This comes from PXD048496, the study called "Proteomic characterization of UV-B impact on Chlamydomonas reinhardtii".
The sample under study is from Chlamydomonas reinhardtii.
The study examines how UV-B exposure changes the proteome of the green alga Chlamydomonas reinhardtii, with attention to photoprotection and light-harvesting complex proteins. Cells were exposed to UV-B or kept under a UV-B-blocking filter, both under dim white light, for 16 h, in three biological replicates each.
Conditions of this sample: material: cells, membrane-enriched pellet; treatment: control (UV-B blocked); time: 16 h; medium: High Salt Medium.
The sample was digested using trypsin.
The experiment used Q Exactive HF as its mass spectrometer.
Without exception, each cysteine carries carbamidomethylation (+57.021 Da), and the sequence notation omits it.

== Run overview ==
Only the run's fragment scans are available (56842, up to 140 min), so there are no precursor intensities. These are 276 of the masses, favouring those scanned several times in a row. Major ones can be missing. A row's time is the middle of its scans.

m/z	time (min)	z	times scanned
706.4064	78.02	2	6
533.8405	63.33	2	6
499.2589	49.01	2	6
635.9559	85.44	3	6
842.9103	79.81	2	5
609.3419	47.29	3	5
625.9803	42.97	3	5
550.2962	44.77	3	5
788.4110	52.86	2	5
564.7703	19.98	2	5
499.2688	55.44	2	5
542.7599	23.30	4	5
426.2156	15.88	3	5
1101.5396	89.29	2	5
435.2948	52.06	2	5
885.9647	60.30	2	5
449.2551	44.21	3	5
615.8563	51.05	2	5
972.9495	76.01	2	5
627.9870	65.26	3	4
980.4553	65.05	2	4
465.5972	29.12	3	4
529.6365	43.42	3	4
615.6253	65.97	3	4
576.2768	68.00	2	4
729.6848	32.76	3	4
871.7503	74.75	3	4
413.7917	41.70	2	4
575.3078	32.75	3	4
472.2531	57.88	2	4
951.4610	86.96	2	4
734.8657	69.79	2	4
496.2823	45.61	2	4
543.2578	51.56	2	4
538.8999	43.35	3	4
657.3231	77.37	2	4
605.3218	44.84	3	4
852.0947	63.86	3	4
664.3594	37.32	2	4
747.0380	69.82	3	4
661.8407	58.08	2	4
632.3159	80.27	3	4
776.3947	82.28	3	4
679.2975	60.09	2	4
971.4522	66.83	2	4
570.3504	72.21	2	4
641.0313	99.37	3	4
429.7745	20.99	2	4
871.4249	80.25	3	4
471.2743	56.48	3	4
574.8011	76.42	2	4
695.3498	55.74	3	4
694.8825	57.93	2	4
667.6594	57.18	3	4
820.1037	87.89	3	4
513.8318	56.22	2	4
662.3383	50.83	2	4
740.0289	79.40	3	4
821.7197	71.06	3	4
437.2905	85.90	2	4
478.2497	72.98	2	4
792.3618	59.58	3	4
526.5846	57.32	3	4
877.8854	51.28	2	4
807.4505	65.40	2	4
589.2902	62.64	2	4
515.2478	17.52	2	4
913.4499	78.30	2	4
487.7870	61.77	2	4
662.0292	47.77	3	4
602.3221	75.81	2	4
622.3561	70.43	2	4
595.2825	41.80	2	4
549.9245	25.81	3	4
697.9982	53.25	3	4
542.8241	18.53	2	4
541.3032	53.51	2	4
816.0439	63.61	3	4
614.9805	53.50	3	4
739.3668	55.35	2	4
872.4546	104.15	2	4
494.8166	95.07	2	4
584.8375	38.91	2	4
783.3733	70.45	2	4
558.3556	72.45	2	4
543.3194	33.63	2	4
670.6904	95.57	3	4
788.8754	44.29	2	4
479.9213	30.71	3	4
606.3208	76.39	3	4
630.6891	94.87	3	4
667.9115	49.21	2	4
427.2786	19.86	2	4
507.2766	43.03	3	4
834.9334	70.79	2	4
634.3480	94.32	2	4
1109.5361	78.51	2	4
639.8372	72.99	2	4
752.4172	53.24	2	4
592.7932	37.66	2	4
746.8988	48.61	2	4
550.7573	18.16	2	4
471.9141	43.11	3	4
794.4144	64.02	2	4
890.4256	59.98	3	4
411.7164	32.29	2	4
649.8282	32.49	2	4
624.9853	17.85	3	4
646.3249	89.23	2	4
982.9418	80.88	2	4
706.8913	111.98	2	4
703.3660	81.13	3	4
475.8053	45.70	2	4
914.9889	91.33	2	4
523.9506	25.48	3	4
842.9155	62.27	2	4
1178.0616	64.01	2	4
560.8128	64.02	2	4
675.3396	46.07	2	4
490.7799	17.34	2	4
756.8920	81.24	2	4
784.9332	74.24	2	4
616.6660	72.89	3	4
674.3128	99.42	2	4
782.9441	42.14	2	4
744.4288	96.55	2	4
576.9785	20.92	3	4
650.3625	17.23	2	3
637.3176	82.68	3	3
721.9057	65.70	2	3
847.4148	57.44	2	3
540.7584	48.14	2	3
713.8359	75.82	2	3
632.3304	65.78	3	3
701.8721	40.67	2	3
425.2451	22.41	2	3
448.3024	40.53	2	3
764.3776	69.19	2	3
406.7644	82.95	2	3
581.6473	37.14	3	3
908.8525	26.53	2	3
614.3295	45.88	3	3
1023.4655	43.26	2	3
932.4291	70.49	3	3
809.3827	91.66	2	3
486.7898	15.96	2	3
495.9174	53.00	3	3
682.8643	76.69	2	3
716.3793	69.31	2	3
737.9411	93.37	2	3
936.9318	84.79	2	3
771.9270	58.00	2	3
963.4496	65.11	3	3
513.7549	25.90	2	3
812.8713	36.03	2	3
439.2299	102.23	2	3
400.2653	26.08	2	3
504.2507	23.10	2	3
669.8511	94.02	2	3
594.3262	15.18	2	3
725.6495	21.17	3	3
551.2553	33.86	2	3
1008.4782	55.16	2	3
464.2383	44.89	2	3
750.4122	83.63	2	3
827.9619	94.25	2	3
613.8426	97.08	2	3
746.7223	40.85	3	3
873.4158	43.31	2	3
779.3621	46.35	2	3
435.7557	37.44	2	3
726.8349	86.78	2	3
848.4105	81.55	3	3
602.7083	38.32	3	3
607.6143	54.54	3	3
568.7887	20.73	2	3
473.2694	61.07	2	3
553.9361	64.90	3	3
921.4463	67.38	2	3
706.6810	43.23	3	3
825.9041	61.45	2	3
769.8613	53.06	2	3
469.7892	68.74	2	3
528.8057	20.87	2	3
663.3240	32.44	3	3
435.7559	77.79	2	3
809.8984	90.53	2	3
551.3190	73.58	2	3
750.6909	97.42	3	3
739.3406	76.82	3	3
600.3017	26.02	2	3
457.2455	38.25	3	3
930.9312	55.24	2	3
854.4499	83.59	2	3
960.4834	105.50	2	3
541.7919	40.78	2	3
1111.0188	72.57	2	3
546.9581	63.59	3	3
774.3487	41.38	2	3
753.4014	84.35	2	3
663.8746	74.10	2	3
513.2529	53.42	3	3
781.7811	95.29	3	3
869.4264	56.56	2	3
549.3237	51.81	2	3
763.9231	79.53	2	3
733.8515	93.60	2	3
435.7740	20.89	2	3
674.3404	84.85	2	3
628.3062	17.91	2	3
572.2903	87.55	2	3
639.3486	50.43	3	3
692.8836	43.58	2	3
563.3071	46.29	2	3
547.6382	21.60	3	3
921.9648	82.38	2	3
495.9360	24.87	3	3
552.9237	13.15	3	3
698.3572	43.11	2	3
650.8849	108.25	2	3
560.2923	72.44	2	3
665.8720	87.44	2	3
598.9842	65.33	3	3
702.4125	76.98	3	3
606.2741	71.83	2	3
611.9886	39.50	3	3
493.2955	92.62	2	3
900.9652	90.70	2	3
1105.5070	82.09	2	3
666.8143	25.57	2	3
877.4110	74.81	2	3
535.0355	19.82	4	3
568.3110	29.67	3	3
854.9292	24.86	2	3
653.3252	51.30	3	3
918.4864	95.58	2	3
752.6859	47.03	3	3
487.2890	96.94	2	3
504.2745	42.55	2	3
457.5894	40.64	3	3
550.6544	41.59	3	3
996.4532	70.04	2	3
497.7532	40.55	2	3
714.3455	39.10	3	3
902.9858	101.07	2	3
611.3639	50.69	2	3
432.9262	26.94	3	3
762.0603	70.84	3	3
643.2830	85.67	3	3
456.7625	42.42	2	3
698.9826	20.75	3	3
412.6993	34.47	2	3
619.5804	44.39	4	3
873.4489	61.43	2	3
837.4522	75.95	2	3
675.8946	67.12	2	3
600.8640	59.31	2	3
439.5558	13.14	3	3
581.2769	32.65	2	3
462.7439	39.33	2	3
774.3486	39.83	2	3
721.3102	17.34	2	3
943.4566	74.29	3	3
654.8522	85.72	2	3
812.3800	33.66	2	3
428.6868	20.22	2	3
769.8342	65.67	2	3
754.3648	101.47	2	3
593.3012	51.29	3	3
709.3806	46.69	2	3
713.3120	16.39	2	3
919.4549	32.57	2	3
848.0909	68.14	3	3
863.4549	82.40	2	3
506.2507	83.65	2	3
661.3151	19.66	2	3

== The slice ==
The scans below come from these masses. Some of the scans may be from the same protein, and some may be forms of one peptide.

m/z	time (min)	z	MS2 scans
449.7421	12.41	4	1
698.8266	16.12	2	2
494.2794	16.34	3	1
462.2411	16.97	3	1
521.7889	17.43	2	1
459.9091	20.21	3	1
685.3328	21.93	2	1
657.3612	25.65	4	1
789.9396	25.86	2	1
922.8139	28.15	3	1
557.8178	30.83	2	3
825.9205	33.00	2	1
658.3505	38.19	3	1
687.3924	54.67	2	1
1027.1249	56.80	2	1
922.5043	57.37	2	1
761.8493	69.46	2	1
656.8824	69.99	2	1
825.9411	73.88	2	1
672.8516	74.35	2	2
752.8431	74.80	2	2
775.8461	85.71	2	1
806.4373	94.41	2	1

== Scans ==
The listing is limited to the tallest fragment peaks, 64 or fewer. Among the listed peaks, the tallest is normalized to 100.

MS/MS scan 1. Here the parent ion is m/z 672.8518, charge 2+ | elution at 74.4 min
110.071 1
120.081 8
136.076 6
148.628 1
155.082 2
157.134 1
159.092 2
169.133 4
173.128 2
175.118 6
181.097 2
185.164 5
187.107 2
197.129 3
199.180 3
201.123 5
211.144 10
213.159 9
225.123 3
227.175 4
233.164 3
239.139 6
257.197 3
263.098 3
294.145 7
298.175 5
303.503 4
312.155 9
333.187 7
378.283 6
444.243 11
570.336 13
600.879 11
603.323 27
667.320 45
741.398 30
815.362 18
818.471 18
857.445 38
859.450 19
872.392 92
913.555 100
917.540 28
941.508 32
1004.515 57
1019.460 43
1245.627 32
Putative IDs:
- VLLFGGFYDTGR	0.99
Protein: DUF4110 domain-containing protein (CHLRE_09g398200v5, A0A2K3DD09)
Ion assignments: F immonium (120.08); Y immonium (136.08); y1 (175.12); a2 (185.16); b2 (213.16); y3 (333.19); y7 (815.36); y8 (872.39); y9 (1019.46); y11 (1245.63)

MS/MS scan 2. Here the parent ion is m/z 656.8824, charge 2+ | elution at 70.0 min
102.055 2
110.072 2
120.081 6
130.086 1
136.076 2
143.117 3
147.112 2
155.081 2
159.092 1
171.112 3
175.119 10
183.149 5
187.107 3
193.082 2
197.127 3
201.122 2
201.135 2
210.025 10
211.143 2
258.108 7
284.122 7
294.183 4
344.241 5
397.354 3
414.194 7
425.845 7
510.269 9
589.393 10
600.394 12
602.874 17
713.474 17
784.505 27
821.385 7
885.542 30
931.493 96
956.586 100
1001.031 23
Putative IDs:
- AGEVATALALLQR	0.99
Protein: Uncharacterized protein (CHLRE_03g189605v5, A0A2K3DY83)
Ion assignments: E immonium (102.06); int VA-CO (143.12); int VA (171.11); y1 (175.12); b3 (258.11); y6 (713.47); y7 (784.51); y8 (885.54); y9 (956.59)

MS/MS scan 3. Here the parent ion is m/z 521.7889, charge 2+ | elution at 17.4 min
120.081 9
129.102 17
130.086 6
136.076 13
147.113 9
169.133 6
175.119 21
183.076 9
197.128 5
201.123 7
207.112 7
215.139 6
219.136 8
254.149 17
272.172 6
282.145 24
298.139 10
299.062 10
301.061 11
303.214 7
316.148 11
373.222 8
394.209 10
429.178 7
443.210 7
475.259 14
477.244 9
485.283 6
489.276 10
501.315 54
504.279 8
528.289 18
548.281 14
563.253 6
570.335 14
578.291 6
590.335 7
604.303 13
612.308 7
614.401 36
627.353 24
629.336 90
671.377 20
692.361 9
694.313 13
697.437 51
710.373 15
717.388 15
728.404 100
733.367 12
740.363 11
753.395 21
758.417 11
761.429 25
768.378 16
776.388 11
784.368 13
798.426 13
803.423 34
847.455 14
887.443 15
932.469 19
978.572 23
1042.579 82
Putative IDs:
- [+27.9949]-GPVM[+15.9949]LPTKR	0.85
Protein: Small ribosomal subunit protein uS10 domain-containing protein (CHLRE_03g195650v5, A8IWQ1)
Ion assignments: y1 (175.12); b2 (183.08); a3 (254.15); b3 (282.15); y2 (303.21); b4 (429.18); y4 (501.32); y5 (614.40); y6-CH4SO (697.44); b7 (740.36); y6 (761.43)

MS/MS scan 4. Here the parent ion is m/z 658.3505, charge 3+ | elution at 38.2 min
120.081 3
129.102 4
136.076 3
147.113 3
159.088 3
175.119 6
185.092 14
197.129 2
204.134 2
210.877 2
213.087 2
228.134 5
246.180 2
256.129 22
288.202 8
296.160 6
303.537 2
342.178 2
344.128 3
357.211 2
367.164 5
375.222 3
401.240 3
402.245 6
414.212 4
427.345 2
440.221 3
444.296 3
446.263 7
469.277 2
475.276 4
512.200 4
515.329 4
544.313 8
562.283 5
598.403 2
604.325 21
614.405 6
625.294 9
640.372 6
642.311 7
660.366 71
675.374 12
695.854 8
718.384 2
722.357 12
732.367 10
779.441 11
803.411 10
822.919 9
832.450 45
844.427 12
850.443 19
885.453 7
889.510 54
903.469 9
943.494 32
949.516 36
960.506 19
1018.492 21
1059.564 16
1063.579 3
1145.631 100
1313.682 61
Putative IDs:
- VGLNSIEDPVVKQNLM[+31.9898]GK	0.40
Protein: Photosystem II protein PSBR, chloroplastic (PSBR, A0A2K3DMP5), if the peptide is right
Ion assignments: a2 (129.10); y1 (147.11); y2 (204.13); y3 (367.16); y6 (722.36); y7 (850.44); b16++ (885.45); y8 (949.52); y10 (1145.63)

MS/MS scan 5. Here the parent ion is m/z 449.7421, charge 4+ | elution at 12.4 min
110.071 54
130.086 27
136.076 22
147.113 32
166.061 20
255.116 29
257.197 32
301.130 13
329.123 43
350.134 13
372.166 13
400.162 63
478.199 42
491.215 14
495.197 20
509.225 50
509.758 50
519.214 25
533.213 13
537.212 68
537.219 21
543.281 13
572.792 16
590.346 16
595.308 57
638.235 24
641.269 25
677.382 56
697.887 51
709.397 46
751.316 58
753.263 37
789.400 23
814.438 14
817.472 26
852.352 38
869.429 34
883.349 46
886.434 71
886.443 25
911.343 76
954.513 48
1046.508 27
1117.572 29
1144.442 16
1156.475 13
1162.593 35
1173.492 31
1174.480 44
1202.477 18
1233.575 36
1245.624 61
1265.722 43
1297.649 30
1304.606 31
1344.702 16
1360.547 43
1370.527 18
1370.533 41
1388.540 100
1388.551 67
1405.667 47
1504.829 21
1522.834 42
Putative IDs:
- LCGAEVRPVHSGTATLK	0.90
Protein: Tryptophan synthase (CHLRE_03g161400v5, A8IFZ9)
Ion assignments: H immonium (110.07); y1-NH3 (130.09); y1 (147.11); y6 (590.35); y7 (677.38); y13++ (697.89); y8 (814.44); b12-H2O (1245.62); y12 (1265.72); y15-H2O (1504.83); y15 (1522.83)

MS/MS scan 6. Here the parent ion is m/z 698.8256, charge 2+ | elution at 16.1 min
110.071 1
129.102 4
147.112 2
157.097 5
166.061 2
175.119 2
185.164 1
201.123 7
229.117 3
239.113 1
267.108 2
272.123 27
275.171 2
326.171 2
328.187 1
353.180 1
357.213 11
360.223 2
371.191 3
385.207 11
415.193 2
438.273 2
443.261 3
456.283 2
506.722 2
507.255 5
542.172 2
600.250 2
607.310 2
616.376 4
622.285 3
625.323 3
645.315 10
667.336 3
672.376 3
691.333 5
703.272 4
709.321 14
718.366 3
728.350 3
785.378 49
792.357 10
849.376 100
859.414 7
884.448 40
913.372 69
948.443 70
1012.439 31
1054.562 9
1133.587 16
Putative IDs:
- GVDIVGM[+15.9949]SDM[+15.9949]GGVK	0.99
Protein: Uncharacterized protein (CHLRE_05g233050v5, A8JG73)
Ion assignments: a2 (129.10); y1 (147.11); b2 (157.10); b3 (272.12); int VDI (328.19); a4 (357.21); y4 (360.22); b4 (385.21); y5-CH4SO (443.26); y10++ (506.72); y5 (507.26); y6 (622.29); y7-CH4SO (645.32); y7 (709.32); y8-CH4SO (792.36); y9-CH4SO (849.38); y9 (913.37); y10-CH4SO (948.44); y10 (1012.44)

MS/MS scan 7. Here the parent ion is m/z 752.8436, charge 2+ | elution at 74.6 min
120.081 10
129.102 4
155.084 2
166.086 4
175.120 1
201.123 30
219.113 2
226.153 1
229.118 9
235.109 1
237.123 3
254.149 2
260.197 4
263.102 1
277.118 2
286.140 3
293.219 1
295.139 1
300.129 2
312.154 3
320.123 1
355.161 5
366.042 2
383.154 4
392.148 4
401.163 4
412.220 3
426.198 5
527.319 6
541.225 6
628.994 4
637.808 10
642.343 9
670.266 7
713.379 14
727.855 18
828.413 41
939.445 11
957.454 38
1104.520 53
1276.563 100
Putative IDs:
- DLGDFEDADD[-18.0106]GLKL	0.80
- DLGDFEDAD[-18.0106]DGLKL	0.05
Protein: Photosystem II reaction center W protein, chloroplastic (psbW, Q9SPI9)
Ion assignments, taking the likeliest candidate: F immonium (120.08); a2 (201.12); b2 (229.12); int DF-CO (235.11); y2 (260.20); int DF (263.10); int FE (277.12); b3 (286.14); int GDF (320.12); b4-H2O (383.15); int DFE (392.15); b4 (401.16); y5 (527.32); y6 (642.34); y7 (713.38); y8 (828.41); y9-H2O (939.45); y9 (957.45); y10 (1104.52); y12 (1276.56)

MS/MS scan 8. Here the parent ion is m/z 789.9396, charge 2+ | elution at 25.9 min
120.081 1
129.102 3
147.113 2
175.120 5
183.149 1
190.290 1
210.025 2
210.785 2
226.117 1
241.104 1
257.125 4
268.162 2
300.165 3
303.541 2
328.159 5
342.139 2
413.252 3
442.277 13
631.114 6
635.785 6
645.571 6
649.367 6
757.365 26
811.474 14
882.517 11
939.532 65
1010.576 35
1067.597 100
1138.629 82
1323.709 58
Putative IDs:
- AALGGAAGAGALQQPGLR	0.99
Protein: Nuclear pore complex protein Nup85 (CHLRE_08g383650v5, A0A2K3DI91)
Ion assignments: y1 (175.12); int QP (226.12); int QQ (257.13); y4 (442.28); y7 (811.47); y8 (882.52); y9 (939.53); y10 (1010.58); y11 (1067.60); y12 (1138.63); y15 (1323.71)

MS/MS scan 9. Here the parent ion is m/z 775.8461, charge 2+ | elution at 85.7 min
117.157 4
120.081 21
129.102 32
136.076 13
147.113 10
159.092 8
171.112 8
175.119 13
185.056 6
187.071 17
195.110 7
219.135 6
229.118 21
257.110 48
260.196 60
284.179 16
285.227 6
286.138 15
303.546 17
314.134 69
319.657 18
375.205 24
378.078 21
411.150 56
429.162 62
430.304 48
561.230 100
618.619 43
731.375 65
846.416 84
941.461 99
Putative IDs:
- [+27.9949]-DLGDFEDADDGLKL	0.35
Protein: Photosystem II reaction center W protein, chloroplastic (psbW, Q9SPI9), if the peptide is right
Ion assignments: F immonium (120.08); int LG (171.11); int DA (187.07); a2 (229.12); b2 (257.11); y2 (260.20); a3 (286.14); b3 (314.13); b4-H2O (411.15); b4 (429.16); y4 (430.30); y8 (846.42)

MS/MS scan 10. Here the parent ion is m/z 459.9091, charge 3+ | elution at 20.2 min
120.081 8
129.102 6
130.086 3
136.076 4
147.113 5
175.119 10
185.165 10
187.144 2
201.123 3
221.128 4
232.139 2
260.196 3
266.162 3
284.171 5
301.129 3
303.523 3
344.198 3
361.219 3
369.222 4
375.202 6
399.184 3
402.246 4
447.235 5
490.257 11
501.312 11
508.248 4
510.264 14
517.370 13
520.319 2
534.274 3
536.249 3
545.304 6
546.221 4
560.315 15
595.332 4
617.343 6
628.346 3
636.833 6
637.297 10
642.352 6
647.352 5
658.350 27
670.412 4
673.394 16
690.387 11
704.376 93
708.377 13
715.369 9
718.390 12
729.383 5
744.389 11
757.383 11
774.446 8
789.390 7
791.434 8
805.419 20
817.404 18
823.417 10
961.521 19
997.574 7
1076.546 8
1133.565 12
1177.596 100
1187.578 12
Putative IDs:
- SLTDRFPAEVSR	0.99
Protein: Importin N-terminal domain-containing protein (CHLRE_16g685901v5, A0A2K3CUQ9)
Ion assignments: F immonium (120.08); y1 (175.12); b2 (201.12); y3 (361.22); b4-H2O (399.18); y4 (490.26); y11-H2O++ (636.83); y6 (658.35); y7 (805.42); y8 (961.52); y9 (1076.55); y10 (1177.60)

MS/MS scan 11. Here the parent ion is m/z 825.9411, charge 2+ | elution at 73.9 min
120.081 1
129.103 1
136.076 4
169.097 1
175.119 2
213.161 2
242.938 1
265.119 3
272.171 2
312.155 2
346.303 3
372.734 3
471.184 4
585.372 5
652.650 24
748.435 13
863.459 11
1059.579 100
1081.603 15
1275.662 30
Putative IDs:
- VLYTDPVDYLVTPR	0.99
Protein: Uncharacterized protein (CHLRE_06g268200v5, A0A2K3DN53)
Ion assignments: Y immonium (136.08); y1 (175.12); b2 (213.16); int YT (265.12); y2 (272.17); int DPV (312.16); y5 (585.37); y6 (748.44); y7 (863.46); y9 (1059.58); y11 (1275.66)

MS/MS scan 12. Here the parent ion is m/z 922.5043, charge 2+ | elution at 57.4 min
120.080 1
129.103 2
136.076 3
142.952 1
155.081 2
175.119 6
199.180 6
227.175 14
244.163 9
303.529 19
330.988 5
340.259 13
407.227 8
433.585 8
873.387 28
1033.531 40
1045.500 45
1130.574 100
Putative IDs:
- LLILCTPSNPTGAVYPK	0.90
Protein: Aminotransferase class I/classII large domain-containing protein (CHLRE_02g147302v5, A0A2K3E3U1)
Ion assignments: y1-H2O (129.10); Y immonium (136.08); a2 (199.18); b2 (227.18); y2 (244.16); b3 (340.26); y3 (407.23); y10 (1033.53); y11 (1130.57)

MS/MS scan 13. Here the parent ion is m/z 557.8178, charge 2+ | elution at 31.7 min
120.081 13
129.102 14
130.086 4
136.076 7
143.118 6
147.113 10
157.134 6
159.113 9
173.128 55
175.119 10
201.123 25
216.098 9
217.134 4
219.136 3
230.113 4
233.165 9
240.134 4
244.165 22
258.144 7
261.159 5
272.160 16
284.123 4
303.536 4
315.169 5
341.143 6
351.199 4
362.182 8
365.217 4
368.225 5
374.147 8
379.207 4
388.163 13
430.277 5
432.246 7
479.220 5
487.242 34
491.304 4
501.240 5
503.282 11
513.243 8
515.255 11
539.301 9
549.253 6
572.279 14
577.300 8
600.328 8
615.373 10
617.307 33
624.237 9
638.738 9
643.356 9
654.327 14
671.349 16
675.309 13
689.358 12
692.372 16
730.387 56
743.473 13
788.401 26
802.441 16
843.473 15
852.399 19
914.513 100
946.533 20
Putative IDs:
- TVALLCNVPK	0.99
Protein: Uncharacterized protein (CHLRE_05g233050v5, A8JG73)
Ion assignments: y1-H2O (129.10); y1-NH3 (130.09); y1 (147.11); a2 (173.13); b2 (201.12); y2 (244.17); b3 (272.16); int CNV (374.15); int LCN (388.16); y5 (617.31); y6 (730.39); y7 (843.47); y8 (914.51)

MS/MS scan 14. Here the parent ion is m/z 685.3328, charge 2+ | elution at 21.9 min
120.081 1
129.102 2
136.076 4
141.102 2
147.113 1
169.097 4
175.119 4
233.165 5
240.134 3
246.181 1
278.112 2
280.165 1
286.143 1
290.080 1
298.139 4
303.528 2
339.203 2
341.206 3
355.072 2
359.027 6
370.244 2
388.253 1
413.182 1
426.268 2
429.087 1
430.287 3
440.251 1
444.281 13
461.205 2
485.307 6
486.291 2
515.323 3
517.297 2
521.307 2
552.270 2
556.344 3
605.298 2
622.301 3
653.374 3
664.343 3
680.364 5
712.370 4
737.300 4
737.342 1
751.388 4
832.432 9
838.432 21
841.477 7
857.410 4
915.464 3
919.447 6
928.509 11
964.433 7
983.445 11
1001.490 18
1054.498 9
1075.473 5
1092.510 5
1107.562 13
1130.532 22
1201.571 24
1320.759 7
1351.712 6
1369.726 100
Putative IDs:
- APAEYSAYEQLK	0.99
Protein: non-specific serine/threonine protein kinase (CHLRE_14g619166v5, A0A2K3CXV1)
Ion assignments: y1-H2O (129.10); Y immonium (136.08); a2 (141.10); y1 (147.11); b2 (169.10); b3 (240.13); int PAE (298.14); y3-H2O (370.24); y3 (388.25); int PAEY (461.21); y4 (517.30); y5 (680.36); y6 (751.39); y7 (838.43); y8 (1001.49); y9 (1130.53); y10 (1201.57)

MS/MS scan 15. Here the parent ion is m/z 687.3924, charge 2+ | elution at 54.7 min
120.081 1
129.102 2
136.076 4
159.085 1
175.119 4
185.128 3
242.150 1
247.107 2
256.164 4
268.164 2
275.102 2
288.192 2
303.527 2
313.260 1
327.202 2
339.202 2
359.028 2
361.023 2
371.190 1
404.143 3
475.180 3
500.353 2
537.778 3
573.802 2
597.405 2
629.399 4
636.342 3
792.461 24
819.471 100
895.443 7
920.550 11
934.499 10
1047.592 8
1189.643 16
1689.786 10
Putative IDs:
- IAAALDPAVYTLR	0.99
Protein: Aminotransferase class I/classII large domain-containing protein (CHLRE_02g147302v5, A0A2K3E3U1)
Ion assignments: Y immonium (136.08); y1 (175.12); b2 (185.13); b3 (256.16); int PAV (268.16); b4 (327.20); int AALD (371.19); y7 (819.47); y8 (934.50); y9 (1047.59)

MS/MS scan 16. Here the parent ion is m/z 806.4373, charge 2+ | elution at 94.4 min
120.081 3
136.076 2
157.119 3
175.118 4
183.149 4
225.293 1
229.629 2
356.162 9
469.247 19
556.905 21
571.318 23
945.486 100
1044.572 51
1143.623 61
Putative IDs:
- [-17.0265]-QFPIVVFSHGLAGTR	0.90
Protein: 1-alkyl-2-acetylglycerophosphocholine esterase (CHLRE_12g505400v5, A0A2K3D2Z9)
Ion assignments: F immonium (120.08); y1 (175.12); b3 (356.16); b4 (469.25); y9 (945.49); y10 (1044.57); y11 (1143.62)

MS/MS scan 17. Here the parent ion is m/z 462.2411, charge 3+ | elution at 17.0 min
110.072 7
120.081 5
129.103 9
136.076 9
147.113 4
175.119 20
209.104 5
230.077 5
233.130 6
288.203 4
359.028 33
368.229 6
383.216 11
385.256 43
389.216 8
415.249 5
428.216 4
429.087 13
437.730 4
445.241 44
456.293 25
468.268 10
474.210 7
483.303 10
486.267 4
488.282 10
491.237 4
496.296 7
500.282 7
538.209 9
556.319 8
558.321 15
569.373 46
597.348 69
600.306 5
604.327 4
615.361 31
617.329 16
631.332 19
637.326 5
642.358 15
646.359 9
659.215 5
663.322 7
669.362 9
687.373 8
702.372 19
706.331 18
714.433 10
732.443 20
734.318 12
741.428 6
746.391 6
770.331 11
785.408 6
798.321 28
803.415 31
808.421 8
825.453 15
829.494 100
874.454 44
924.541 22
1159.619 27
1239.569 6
Putative IDs:
- EAM[+15.9949]AHPYLAPIR	0.99
Protein: non-specific serine/threonine protein kinase (CHLRE_14g619166v5, A0A2K3CXV1)
Ion assignments: H immonium (110.07); Y immonium (136.08); y1 (175.12); y2 (288.20); y3-NH3 (368.23); y3 (385.26); y7++ (415.25); y4 (456.29); b5-H2O (538.21); y5 (569.37); y6 (732.44); b7-H2O (798.32); y7 (829.49)

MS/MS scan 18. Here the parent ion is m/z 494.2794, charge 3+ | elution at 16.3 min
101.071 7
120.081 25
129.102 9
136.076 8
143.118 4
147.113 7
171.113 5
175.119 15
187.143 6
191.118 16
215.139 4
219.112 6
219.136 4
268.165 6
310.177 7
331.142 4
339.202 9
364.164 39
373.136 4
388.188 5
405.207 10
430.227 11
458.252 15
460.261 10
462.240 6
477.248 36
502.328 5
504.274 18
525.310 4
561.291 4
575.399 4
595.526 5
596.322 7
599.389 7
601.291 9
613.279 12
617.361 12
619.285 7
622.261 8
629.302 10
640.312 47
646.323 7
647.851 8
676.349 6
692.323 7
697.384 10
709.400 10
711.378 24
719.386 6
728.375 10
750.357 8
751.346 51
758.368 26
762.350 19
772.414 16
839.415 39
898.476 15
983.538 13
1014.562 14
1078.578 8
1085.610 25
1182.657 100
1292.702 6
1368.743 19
Putative IDs:
- LGQPAVAVVADRER	0.99
Protein: Fungal lipase-type domain-containing protein (CHLRE_09g390615v5, A0A2K3DE56)
Ion assignments: Q immonium (101.07); a2 (143.12); b2 (171.11); y1 (175.12); int PAV (268.17); int PAVA (339.20); y8++ (458.25); y3 (460.26); y5-NH3 (629.30); y5 (646.32); y6-NH3 (728.38); y8-NH3 (898.48); y9 (1014.56); y10 (1085.61); y11 (1182.66); y12-H2O (1292.70)

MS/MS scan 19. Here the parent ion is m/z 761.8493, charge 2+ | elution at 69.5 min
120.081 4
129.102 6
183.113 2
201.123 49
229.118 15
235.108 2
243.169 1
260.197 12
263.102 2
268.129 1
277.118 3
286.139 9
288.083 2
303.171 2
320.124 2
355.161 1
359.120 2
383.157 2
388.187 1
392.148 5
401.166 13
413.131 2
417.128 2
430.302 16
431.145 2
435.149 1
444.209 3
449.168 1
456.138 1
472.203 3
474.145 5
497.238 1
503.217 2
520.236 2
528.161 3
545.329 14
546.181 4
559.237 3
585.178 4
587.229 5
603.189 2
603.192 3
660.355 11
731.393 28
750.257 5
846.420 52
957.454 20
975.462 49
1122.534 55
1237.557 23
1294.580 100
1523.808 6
Putative IDs:
- DLGDFEDADDGLKL	0.99
Protein: Photosystem II reaction center W protein, chloroplastic (psbW, Q9SPI9)
Ion assignments: F immonium (120.08); a2 (201.12); b2 (229.12); int DF-CO (235.11); y2-NH3 (243.17); y2 (260.20); int DF (263.10); b3-H2O (268.13); int FE (277.12); b3 (286.14); int DDG (288.08); int GDF (320.12); int ADDG (359.12); b4-H2O (383.16); int DFE (392.15); b4 (401.17); int DADD (417.13); y4 (430.30); int GDFE (449.17); y5 (545.33); y6 (660.36); y7 (731.39); y8 (846.42); y9-H2O (957.45); y9 (975.46); y10 (1122.53); y11 (1237.56); y12 (1294.58)

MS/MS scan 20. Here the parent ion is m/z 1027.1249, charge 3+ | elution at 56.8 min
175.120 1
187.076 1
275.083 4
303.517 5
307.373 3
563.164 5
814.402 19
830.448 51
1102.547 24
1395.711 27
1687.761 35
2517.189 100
Putative IDs:
- NCAGCPTDYAPVCATGWRPDPVTFPNR	0.60
Protein: Kazal-like domain-containing protein (CHLRE_14g632450v5, A0A2K3CYT0), if the peptide is right
Ion assignments: y1 (175.12); b2 (275.08); b5 (563.16); y7 (830.45); y19++ (1102.55); y22 (2517.19)

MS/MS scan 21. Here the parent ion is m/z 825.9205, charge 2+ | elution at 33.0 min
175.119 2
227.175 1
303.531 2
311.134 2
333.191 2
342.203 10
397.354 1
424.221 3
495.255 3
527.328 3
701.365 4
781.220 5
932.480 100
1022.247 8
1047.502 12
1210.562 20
Putative IDs:
- ILDVYDPASTGAATTR	0.90
Protein: Peptidase S8/S53 domain-containing protein (CHLRE_16g685250v5, A0A2K3CUS3)
Ion assignments: y1 (175.12); b2 (227.18); b3 (342.20); y10 (932.48); y11 (1047.50); y12 (1210.56)

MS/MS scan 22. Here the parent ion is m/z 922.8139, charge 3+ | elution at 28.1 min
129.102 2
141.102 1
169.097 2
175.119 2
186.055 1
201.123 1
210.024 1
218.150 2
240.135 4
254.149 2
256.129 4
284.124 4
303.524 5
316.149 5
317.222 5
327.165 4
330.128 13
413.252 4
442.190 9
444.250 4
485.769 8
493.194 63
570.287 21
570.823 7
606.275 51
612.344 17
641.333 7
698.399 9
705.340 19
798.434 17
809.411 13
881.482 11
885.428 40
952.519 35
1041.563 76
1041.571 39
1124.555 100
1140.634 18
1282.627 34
Putative IDs:
- KAAAAATAAATAAVTATAASPAAPADSAKPAE	0.90
Protein: Uncharacterized protein (CHLRE_10g459400v5, A8I0Y9)
Ion assignments: int PA-CO (141.10); int PA (169.10); int VT (201.12); int PAA (240.14); b3-NH3 (254.15); int ASP (256.13); int PAD (284.12); y3 (316.15); int AASP (327.17); b5 (413.25); int PADSA (442.19); y4 (444.25); b12++ (485.77); int PADSAK (570.29); b14++ (570.82); b15-H2O++ (612.34); b10 (798.43); b11-H2O (881.48); y9 (885.43); b12-H2O (952.52); b13 (1041.57); y12 (1124.56); b14 (1140.63); y14 (1282.63)

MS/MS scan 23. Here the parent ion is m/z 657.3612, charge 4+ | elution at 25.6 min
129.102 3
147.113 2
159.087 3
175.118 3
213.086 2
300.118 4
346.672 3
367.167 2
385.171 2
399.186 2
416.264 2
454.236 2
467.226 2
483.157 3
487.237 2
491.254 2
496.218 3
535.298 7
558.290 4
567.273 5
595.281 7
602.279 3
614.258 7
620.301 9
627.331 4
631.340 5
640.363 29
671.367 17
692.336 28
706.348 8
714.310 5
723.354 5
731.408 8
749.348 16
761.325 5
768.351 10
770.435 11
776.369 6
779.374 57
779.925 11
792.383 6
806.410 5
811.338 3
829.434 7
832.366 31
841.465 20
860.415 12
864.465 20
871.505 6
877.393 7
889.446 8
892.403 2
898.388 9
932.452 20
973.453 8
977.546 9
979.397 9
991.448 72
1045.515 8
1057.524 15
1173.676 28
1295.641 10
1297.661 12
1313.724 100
Putative IDs:
- KSDVQLVAVEPAESPVLSGGKPGPHK	0.90
Protein: Cysteine synthase (CHLRE_16g685550v5, A8ISA9)
Ion assignments: y1-H2O (129.10); y1 (147.11); y5 (535.30); b5 (558.29); b6 (671.37); b7 (770.44); b8 (841.47); y9 (864.47); y10 (977.55); y12 (1173.68)
Probable co-eluting peptide: EHSM[+15.9949]IFAM[+15.9949]PDSPGEFSR/3 at m/z 657.28, with y1 (175.12); y5 (595.28); b5 (614.26); y6 (692.34); b6 (761.33); b7 (832.37); b8 (979.40); y9 (991.45)

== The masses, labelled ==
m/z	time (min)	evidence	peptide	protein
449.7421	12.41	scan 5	LCGAEVRPVHSGTATLK	Tryptophan synthase (A8IFZ9)
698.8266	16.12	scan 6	GVDIVGM[+15.9949]SDM[+15.9949]GGVK	Uncharacterized protein (A8JG73)
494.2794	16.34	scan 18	LGQPAVAVVADRER	Fungal lipase-type domain-containing protein (A0A2K3DE56)
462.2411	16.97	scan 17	EAM[+15.9949]AHPYLAPIR	non-specific serine/threonine protein kinase (A0A2K3CXV1)
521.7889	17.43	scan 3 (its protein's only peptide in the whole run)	[+27.9949]-GPVM[+15.9949]LPTKR	Small ribosomal subunit protein uS10 domain-containing protein (A8IWQ1) (rests on one peptide)
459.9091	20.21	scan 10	SLTDRFPAEVSR	Importin N-terminal domain-containing protein (A0A2K3CUQ9)
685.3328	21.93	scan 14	APAEYSAYEQLK	non-specific serine/threonine protein kinase (A0A2K3CXV1)
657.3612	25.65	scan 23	KSDVQLVAVEPAESPVLSGGKPGPHK	Cysteine synthase (A8ISA9)
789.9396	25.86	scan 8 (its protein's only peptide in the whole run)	AALGGAAGAGALQQPGLR	Nuclear pore complex protein Nup85 (A0A2K3DI91) (rests on one peptide)
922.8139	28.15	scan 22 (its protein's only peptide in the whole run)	KAAAAATAAATAAVTATAASPAAPADSAKPAE	Uncharacterized protein (A8I0Y9) (rests on one peptide)
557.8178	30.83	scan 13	TVALLCNVPK	Uncharacterized protein (A8JG73)
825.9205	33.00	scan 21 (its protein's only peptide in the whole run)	ILDVYDPASTGAATTR	Peptidase S8/S53 domain-containing protein (A0A2K3CUS3) (rests on one peptide)
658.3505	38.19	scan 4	VGLNSIEDPVVKQNLM[+31.9898]GK (only a guess)	PSBR, if the peptide is right
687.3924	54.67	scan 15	IAAALDPAVYTLR	Aminotransferase class I/classII large domain-containing protein (A0A2K3E3U1)
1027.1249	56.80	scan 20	NCAGCPTDYAPVCATGWRPDPVTFPNR (uncertain)	Kazal-like domain-containing protein (A0A2K3CYT0), if the peptide is right
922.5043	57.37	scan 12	LLILCTPSNPTGAVYPK	Aminotransferase class I/classII large domain-containing protein (A0A2K3E3U1)
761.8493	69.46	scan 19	DLGDFEDADDGLKL	psbW
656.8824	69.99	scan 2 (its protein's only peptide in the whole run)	AGEVATALALLQR	Uncharacterized protein (A0A2K3DY83) (rests on one peptide)
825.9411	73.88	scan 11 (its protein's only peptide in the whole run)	VLYTDPVDYLVTPR	Uncharacterized protein (A0A2K3DN53) (rests on one peptide)
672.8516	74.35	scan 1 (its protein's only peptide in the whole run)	VLLFGGFYDTGR	DUF4110 domain-containing protein (A0A2K3DD09) (rests on one peptide)
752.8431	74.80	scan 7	DLGDFEDADD[-18.0106]GLKL (site uncertain)	psbW
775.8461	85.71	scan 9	[+27.9949]-DLGDFEDADDGLKL (only a guess)	psbW, if the peptide is right
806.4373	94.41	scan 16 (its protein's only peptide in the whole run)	[-17.0265]-QFPIVVFSHGLAGTR	1-alkyl-2-acetylglycerophosphocholine esterase (A0A2K3D2Z9) (rests on one peptide)

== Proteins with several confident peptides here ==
- Scans 6 and 13: 2 peptides of Uncharacterized protein (CHLRE_05g233050v5, A8JG73). These scans cover residues 15-28 and 80-89 of its 180 residues.
- Scans 12 and 15: 2 peptides of Aminotransferase class I/classII large domain-containing protein (CHLRE_02g147302v5, A0A2K3E3U1). These scans cover residues 180-196 and 409-421 of its 425 residues.
- Scans 14 and 17: 2 peptides of non-specific serine/threonine protein kinase (CHLRE_14g619166v5, A0A2K3CXV1). These scans cover residues 29-40 and 290-301 of its 322 residues.